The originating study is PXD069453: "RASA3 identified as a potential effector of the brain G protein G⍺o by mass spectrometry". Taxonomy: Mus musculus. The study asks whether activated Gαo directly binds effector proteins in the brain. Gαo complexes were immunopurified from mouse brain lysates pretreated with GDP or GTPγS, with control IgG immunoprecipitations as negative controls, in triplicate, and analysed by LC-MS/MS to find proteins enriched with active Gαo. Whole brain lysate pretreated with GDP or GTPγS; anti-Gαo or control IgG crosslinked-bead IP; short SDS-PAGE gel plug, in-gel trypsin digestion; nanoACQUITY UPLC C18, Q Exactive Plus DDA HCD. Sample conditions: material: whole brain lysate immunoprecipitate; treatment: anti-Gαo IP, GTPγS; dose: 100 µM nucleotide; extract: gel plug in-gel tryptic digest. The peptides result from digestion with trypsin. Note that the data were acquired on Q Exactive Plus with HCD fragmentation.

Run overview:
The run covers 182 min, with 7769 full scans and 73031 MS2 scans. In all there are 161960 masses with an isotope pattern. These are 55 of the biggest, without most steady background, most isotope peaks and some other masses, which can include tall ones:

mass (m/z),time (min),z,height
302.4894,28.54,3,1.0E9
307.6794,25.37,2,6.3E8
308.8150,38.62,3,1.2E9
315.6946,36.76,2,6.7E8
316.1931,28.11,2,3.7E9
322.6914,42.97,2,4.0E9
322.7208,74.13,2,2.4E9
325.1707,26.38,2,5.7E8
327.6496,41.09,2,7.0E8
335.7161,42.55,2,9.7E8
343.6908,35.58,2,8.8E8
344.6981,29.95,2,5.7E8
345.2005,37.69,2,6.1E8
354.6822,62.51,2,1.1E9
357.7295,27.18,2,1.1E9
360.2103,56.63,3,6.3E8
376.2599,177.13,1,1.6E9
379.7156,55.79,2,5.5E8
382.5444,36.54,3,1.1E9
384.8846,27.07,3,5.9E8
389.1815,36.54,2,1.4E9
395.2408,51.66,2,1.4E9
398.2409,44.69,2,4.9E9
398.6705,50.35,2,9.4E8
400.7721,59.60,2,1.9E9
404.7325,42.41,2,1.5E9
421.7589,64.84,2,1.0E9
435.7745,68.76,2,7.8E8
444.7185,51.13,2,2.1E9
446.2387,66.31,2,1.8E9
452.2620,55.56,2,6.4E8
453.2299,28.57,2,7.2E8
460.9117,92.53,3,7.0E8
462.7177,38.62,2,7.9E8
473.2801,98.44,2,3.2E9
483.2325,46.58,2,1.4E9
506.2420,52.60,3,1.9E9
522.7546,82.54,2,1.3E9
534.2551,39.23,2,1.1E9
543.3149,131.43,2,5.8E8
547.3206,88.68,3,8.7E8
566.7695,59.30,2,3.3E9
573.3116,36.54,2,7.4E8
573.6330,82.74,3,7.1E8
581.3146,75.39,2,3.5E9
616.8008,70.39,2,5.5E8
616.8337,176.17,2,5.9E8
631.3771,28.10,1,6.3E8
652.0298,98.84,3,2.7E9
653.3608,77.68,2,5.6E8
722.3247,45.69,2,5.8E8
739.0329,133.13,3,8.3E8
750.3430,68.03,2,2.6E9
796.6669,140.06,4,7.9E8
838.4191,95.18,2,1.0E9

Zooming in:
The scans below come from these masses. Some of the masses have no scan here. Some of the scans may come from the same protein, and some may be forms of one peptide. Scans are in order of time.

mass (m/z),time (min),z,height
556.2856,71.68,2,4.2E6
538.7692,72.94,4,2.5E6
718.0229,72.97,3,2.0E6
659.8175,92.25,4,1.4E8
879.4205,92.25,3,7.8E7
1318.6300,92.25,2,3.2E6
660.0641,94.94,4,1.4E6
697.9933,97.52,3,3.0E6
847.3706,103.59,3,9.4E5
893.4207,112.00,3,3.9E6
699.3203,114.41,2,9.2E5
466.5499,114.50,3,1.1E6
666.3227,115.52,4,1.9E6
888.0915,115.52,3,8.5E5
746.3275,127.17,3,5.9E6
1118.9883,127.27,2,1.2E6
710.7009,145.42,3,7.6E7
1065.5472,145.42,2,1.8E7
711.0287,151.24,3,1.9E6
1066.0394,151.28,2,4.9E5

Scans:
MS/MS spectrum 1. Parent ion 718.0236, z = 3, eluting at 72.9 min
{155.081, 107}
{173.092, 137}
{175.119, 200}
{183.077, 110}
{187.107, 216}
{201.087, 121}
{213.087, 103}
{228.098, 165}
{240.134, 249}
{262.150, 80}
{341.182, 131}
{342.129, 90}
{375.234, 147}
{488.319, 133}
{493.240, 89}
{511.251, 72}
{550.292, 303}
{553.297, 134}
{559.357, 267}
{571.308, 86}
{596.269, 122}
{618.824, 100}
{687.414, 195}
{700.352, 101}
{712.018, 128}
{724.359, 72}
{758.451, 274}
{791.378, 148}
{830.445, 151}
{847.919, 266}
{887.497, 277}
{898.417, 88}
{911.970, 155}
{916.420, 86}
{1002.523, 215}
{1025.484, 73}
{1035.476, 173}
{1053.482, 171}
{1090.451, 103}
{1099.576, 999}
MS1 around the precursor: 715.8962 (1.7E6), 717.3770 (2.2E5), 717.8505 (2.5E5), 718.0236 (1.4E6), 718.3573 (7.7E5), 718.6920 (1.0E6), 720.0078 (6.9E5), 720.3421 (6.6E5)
Matches: {"EAEKLESEHPDQ(deam)AQAILSR": "99%"}
Explained peaks: {"1099.576": "y10", "550.292": "y10^2+", "887.497": "y8", "758.451": "y7", "559.357": "y5", "847.919": "y15^2+", "1002.523": "y9", "175.119": "y1", "687.414": "y6", "1035.476": "b9-18", "1053.482": "b9", "911.970": "y16^2+", "791.378": "y14^2+", "375.234": "y3", "173.092": "a2", "553.297": "b5-18", "488.319": "y4", "712.018": "precursor-18^3+", "201.087": "b2", "183.077": "b2-18", "213.087": "internal-PD", "700.352": "b6", "618.824": "y11^2+", "342.129": "internal-PDQ(deam)", "898.417": "b8-18", "916.420": "b8", "571.308": "b5", "262.150": "y2", "1025.484": "a9"}

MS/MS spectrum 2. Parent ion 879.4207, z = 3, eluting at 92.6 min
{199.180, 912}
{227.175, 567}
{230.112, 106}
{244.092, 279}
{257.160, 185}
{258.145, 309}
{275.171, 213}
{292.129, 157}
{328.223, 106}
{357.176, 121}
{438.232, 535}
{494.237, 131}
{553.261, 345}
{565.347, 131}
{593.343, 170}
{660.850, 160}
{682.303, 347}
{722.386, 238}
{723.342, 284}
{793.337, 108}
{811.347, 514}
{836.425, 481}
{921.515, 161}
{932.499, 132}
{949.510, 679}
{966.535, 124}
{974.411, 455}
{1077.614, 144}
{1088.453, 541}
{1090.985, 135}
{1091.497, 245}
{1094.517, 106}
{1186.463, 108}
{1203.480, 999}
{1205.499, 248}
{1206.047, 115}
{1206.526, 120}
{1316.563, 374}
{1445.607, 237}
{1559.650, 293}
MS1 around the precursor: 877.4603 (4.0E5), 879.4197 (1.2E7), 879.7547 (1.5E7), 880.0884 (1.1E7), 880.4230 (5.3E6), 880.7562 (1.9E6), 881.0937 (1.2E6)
Matches: {"LLTQHENIKNEIDNYEEDYQK": "99%"}
Explained peaks: {"1203.480": "y9", "199.180": "a2", "949.510": "b8", "227.175": "b2", "1088.453": "y8", "438.232": "y3", "811.347": "y6", "836.425": "b7", "974.411": "y7", "1316.563": "y10", "682.303": "y5", "553.261": "y4", "258.145": "y2-17", "1559.650": "y12", "244.092": "internal-EN", "1091.497": "b18-17^2+", "722.386": "b6", "1445.607": "y11", "275.171": "y2", "257.160": "y2-18", "593.343": "b5", "921.515": "a8", "660.850": "b11^2+", "292.129": "internal-YQ", "1077.614": "b9", "1090.985": "y17^2+", "494.237": "internal-HENI", "565.347": "a5", "357.176": "internal-ENI", "793.337": "y6-18", "1186.463": "y9-17", "328.223": "b3", "230.112": "internal-TQ"}

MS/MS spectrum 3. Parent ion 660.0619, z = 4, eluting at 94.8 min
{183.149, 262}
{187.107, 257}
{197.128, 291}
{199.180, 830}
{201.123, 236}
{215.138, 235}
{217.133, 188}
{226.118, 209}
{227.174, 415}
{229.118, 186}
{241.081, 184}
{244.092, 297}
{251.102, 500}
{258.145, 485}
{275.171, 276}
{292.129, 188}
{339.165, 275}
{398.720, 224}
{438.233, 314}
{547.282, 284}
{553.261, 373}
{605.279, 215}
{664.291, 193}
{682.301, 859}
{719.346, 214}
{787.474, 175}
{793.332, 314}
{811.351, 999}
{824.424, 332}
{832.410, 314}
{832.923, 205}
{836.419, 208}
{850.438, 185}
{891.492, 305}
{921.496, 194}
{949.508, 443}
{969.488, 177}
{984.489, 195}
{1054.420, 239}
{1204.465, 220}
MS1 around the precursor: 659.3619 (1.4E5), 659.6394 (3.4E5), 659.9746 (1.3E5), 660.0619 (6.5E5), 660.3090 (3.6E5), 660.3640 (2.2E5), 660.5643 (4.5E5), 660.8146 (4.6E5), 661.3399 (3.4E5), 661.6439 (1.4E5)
Against scan 2, the neutral mass is about 0.98 Da heavier. Shared peaks include that scan's b2, b7, b8, y2, y3, y4, y5 and y6. Shifted by that mass: that scan's y9 to 1204.465.
Matches: {"LLTQHENIKNEIDN(deam)YEEDYQK": "85%", "LLTQHENIKN(deam)EIDNYEEDYQK": "10%"}
Same sequence; the site is what is uncertain.
Explained peaks for the first candidate: {"811.351": "y6", "682.301": "y5", "199.180": "a2", "258.145": "y2-17", "949.508": "b8", "227.174": "b2", "553.261": "y4", "438.233": "y3", "793.332": "y6-18", "832.410": "b14^2+", "244.092": "internal-EN", "197.128": "internal-LT-18", "275.171": "y2", "201.123": "internal-ID-28", "215.138": "internal-LT", "1204.465": "y9", "836.419": "b7", "664.291": "y5-18", "292.129": "internal-YQ", "229.118": "internal-ID"}

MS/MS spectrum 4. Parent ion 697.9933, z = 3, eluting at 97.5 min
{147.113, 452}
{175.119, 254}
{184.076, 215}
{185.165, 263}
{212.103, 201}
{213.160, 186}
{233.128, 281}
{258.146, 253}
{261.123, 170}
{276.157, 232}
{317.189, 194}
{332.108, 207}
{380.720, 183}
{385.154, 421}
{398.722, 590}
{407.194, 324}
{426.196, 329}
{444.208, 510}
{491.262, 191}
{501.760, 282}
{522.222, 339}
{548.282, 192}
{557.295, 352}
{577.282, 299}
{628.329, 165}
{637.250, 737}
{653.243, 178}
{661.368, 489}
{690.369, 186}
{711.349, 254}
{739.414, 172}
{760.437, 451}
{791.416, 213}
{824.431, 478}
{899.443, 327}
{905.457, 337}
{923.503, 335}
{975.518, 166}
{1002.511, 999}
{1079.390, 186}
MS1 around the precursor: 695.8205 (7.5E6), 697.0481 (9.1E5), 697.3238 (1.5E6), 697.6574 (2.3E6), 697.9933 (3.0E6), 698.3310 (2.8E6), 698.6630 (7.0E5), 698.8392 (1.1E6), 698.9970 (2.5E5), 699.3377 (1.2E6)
Matches: {"(ac)-TQTAIASEDMPNTLTEAEK": "85%"}
Explained peaks: {"1002.511": "y9", "444.208": "b4", "147.113": "y1", "557.295": "b5", "905.457": "y8", "426.196": "b4-18", "577.282": "y5", "501.760": "y9^2+", "258.146": "y2-18", "276.157": "y2", "791.416": "y7", "332.108": "internal-SED", "690.369": "y6", "628.329": "b6"}

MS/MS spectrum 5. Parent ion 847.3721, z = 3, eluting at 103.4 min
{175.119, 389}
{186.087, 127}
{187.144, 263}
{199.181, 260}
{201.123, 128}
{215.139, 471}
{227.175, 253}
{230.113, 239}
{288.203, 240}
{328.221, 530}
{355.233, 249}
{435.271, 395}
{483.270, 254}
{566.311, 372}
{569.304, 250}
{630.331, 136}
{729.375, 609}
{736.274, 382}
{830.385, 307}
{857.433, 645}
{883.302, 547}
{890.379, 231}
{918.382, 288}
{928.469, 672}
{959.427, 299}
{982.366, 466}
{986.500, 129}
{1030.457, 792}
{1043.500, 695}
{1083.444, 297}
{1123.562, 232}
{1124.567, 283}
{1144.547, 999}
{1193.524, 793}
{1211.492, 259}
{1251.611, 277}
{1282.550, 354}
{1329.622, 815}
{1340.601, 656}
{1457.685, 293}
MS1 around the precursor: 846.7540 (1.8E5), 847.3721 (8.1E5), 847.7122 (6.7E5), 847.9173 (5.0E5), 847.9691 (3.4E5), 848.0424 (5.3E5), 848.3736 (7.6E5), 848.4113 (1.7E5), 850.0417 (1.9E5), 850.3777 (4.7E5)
Matches: {"M(ox)RDMGEM(ox)VTQGQTDAQYMFLR": "50%", "MRDM(ox)GEM(ox)VTQGQTDAQYMFLR": "45%"}
Same sequence; the site is what is uncertain.
Explained peaks for the first candidate: {"1144.547": "y9", "1329.622": "y11", "1043.500": "y8", "928.469": "y7", "857.433": "y6", "729.375": "y5", "883.302": "b7", "435.271": "y3", "175.119": "y1", "736.274": "b6", "566.311": "y4", "1457.685": "y12", "918.382": "b8-64", "1211.492": "b10", "288.203": "y2", "230.113": "internal-TQ", "201.123": "internal-VT", "186.087": "internal-QG"}

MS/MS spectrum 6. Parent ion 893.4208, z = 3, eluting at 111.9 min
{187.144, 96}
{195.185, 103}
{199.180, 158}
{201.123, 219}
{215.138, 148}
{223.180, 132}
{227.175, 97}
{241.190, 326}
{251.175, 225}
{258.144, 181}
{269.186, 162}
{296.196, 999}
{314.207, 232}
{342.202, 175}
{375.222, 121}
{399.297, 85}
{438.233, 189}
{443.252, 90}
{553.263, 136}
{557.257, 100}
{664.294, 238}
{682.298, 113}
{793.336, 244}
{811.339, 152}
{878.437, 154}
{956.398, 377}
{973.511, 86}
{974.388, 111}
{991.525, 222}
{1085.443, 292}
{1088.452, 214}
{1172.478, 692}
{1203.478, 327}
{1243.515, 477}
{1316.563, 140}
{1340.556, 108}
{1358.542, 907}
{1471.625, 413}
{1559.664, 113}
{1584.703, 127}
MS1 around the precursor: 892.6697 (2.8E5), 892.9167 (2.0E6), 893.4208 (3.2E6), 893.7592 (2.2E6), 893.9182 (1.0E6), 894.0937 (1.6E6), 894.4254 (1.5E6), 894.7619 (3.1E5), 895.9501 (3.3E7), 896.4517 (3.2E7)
Compared with scan 2, this peptide measures about 42.00 Da heavier. Shared peaks include scan 2's y3, y4, y5, y6, y8, y9, y10 and y12. Shifted by that mass: scan 2's b7 to 878.437, b8 to 991.525.
Matches: {"(ac)-LLTQHENIKNEIDNYEEDYQK": "85%"}
Explained peaks: {"956.398": "y7-18", "1203.478": "y9", "241.190": "a2", "793.336": "y6-18", "664.294": "y5-18", "251.175": "b2-18", "991.525": "b8", "1088.452": "y8", "438.233": "y3", "258.144": "y2-17", "269.186": "b2", "878.437": "b7", "811.339": "y6", "1316.563": "y10", "553.263": "y4", "682.298": "y5", "1559.664": "y12", "973.511": "b8-18"}

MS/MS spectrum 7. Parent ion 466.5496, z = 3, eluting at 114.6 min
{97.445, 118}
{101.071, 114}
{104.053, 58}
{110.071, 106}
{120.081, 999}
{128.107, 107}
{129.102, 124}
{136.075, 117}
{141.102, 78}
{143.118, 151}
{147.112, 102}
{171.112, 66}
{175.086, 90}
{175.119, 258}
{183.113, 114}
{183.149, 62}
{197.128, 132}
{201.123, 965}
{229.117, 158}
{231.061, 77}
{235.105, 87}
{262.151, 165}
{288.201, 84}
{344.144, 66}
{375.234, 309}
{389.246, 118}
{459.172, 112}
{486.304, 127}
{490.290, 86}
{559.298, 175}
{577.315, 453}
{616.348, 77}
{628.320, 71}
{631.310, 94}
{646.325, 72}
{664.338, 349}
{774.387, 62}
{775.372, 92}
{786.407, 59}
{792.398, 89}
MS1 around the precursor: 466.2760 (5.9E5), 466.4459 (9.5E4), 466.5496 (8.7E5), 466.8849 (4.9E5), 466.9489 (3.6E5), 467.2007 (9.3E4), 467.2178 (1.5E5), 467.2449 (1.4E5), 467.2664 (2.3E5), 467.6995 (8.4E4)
Matches: {"DLDDFQSW(ox)LSR": "90%"}
Explained peaks: {"120.081": "imm(F)", "201.123": "a2", "577.315": "y4", "664.338": "y5", "375.234": "y3", "175.119": "y1", "559.298": "y4-18", "262.151": "y2", "229.117": "b2", "101.071": "imm(Q)", "459.172": "b4", "775.372": "y6-17", "792.398": "y6", "231.061": "internal-DD", "646.325": "y5-18", "344.144": "b3", "774.387": "y6-18"}

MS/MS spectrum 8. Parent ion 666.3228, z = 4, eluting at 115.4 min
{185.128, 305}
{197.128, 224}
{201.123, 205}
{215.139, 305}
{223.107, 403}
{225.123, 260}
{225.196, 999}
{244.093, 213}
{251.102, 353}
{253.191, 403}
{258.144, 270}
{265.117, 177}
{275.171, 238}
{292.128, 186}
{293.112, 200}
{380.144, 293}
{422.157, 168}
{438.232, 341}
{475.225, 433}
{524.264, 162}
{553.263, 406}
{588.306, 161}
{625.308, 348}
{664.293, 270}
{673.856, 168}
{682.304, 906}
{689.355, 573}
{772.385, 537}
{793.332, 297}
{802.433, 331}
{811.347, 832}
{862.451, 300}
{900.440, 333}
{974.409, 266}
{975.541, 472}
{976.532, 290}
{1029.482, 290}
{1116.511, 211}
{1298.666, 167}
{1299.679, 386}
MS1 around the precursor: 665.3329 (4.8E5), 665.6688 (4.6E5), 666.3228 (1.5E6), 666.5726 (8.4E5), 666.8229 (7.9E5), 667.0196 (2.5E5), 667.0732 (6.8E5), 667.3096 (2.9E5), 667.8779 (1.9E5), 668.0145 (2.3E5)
Compared with scan 2, this peptide measures about 26.02 Da heavier. Recurring here: that scan's y2, y3, y4, y5, y6 and y7. Moved by the same mass, divided by the ion's charge: that scan's b2 to 253.191, b11^2+ to 673.856.
Matches: {"(+26)-LLTQHENIKNEIDNYEEDYQK": "85%"}
Explained peaks: {"225.196": "a2", "682.304": "y5", "811.347": "y6", "553.263": "y4", "253.191": "b2", "438.232": "y3", "215.139": "internal-LT", "793.332": "y6-18", "258.144": "y2-17", "664.293": "y5-18", "974.409": "y7", "275.171": "y2", "197.128": "internal-LT-18", "244.093": "internal-EN", "293.112": "internal-YE", "292.128": "internal-YQ", "265.117": "internal-YE-28", "422.157": "internal-YEE", "673.856": "b11^2+"}

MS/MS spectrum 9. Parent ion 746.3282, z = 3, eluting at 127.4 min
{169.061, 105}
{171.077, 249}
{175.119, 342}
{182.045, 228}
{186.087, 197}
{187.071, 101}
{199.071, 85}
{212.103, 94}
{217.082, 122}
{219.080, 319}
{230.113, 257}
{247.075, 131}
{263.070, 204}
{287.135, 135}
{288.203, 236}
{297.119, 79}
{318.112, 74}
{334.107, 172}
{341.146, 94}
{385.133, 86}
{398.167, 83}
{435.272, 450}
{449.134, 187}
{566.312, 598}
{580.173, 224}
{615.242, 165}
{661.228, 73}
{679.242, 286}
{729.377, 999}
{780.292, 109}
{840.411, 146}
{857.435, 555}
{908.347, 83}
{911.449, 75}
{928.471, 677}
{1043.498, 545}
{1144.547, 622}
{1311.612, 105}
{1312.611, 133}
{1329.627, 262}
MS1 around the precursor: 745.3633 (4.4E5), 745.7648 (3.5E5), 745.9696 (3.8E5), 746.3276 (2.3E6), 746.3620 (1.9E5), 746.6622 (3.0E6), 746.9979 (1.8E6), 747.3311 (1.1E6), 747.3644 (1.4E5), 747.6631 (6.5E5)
Matches: {"DM(ox)GEMVTQGQTDAQYMFLR": "95%"}
Explained peaks: {"729.377": "y5", "928.471": "y7", "1144.547": "y9", "566.312": "y4", "857.435": "y6", "1043.498": "y8", "435.272": "y3", "175.119": "y1", "679.242": "b6", "1329.627": "y11", "230.113": "internal-TQ", "288.203": "y2", "580.173": "b5", "263.070": "b2", "186.087": "internal-QG", "449.134": "b4", "334.107": "internal-M(ox)GE", "615.242": "b6-64", "840.411": "y6-17", "287.135": "internal-TQG", "1312.611": "y11-17", "217.082": "internal-TD", "780.292": "b7", "1311.612": "y11-18", "169.061": "internal-GE-18", "187.071": "internal-GE", "212.103": "internal-TQ-18", "385.133": "b4-64", "199.071": "b2-64", "908.347": "b8", "911.449": "y7-17", "318.112": "internal-GEM", "661.228": "b6-18"}

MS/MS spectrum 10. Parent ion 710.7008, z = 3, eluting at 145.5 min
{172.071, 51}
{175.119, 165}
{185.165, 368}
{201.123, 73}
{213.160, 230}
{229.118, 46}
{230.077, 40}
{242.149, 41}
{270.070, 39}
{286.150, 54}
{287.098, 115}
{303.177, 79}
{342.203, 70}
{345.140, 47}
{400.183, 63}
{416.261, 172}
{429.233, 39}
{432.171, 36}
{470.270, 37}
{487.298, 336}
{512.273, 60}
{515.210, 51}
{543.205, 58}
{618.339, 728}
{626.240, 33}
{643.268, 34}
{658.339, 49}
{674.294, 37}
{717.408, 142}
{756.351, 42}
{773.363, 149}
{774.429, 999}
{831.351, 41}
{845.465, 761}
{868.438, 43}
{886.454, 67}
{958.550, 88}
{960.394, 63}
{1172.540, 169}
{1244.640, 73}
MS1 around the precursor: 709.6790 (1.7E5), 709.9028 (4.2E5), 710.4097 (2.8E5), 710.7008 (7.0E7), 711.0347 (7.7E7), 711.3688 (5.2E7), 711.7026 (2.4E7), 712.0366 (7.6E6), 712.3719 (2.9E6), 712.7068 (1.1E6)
Matches: {"VIESTQDLGNDLAGVMALQR": "99%"}
Explained peaks: {"774.429": "y7", "845.465": "y8", "618.339": "y5", "185.165": "a2", "487.298": "y4", "213.160": "b2", "416.261": "y3", "1172.540": "b11", "175.119": "y1", "773.363": "b7", "717.408": "y6", "287.098": "internal-GND", "958.550": "y9", "303.177": "y2", "201.123": "internal-DL-28", "1244.640": "y12", "342.203": "b3", "886.454": "b8", "400.183": "internal-DLGN", "512.273": "b5-18", "286.150": "y2-17", "172.071": "internal-GN", "658.339": "b6", "345.140": "internal-TQD", "229.118": "internal-DL", "868.438": "b8-18", "242.149": "internal-LQ", "230.077": "internal-ND", "429.233": "b4", "470.270": "y4-17", "432.171": "internal-STQD"}

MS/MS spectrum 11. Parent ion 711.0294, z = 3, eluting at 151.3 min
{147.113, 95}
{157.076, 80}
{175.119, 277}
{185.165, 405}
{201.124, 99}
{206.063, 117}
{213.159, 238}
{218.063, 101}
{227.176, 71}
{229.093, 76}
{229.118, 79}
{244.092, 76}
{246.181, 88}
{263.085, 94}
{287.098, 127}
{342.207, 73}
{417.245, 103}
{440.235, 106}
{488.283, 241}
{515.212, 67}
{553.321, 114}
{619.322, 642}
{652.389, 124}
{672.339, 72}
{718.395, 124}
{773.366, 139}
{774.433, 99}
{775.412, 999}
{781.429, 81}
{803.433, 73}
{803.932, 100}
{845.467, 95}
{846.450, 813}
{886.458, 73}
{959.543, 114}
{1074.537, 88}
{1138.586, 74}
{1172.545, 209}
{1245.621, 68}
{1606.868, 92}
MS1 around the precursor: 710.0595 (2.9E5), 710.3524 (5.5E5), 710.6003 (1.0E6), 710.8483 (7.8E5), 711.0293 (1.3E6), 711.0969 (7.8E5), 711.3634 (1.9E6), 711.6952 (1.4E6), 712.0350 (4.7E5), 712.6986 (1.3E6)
Against scan 10, the neutral mass is about 0.99 Da heavier. Recurring here: that scan's b2, b3, b7, b8, b11 and y1. Moved by the same mass: scan 10's y3 to 417.245, y4 to 488.283, y5 to 619.322, y6 to 718.395, y7 to 775.412.
Matches: {"VIESTQDLGNDLAGVMALQ(deam)R": "98%"}
Explained peaks: {"775.412": "y7", "846.450": "y8", "619.322": "y5", "185.165": "a2", "175.119": "y1", "488.283": "y4", "213.159": "b2", "1172.545": "b11", "773.366": "b7", "287.098": "internal-GND", "718.395": "y6", "959.543": "y9", "417.245": "y3", "201.124": "internal-DL-28", "229.118": "internal-DL", "244.092": "internal-QD", "886.458": "b8", "342.207": "b3", "1245.621": "y12"}

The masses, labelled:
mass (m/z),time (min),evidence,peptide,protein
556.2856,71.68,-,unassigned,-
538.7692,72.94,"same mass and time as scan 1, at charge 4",EAEKLESEHPDQ(deam)AQAILSR,Sptbn1
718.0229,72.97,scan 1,EAEKLESEHPDQ(deam)AQAILSR,Sptbn1
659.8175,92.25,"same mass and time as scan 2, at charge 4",LLTQHENIKNEIDNYEEDYQK,Sptbn1
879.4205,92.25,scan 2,LLTQHENIKNEIDNYEEDYQK,Sptbn1
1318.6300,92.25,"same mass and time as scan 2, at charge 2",LLTQHENIKNEIDNYEEDYQK,Sptbn1
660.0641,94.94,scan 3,LLTQHENIKNEIDN(deam)YEEDYQK (site uncertain),Sptbn1
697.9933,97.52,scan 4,(ac)-TQTAIASEDMPNTLTEAEK,Sptbn1
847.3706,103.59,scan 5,M(ox)RDMGEM(ox)VTQGQTDAQYMFLR (site uncertain),Sptbn1
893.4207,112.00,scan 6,(ac)-LLTQHENIKNEIDNYEEDYQK,Sptbn1
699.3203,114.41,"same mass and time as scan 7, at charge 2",DLDDFQSW(ox)LSR,Sptbn1
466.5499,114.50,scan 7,DLDDFQSW(ox)LSR,Sptbn1
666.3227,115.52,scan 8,(+26)-LLTQHENIKNEIDNYEEDYQK,Sptbn1
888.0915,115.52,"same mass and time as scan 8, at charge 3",(+26)-LLTQHENIKNEIDNYEEDYQK,Sptbn1
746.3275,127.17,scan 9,DM(ox)GEMVTQGQTDAQYMFLR,Sptbn1
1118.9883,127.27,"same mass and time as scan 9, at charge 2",DM(ox)GEMVTQGQTDAQYMFLR,Sptbn1
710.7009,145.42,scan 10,VIESTQDLGNDLAGVMALQR,Sptbn1
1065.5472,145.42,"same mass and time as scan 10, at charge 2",VIESTQDLGNDLAGVMALQR,Sptbn1
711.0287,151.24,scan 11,VIESTQDLGNDLAGVMALQ(deam)R,Sptbn1
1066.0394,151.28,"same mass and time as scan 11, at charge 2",VIESTQDLGNDLAGVMALQ(deam)R,Sptbn1

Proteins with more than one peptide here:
- Scans 1, 2, 3, 4, 5, 6, 7, 8, 9, 10 and 11: 7 peptides of Spectrin beta chain, non-erythrocytic 1 (Sptbn1, Q62261). These scans cover residues 977-996, 1018-1036 and 1070-1141 of its 2363 residues.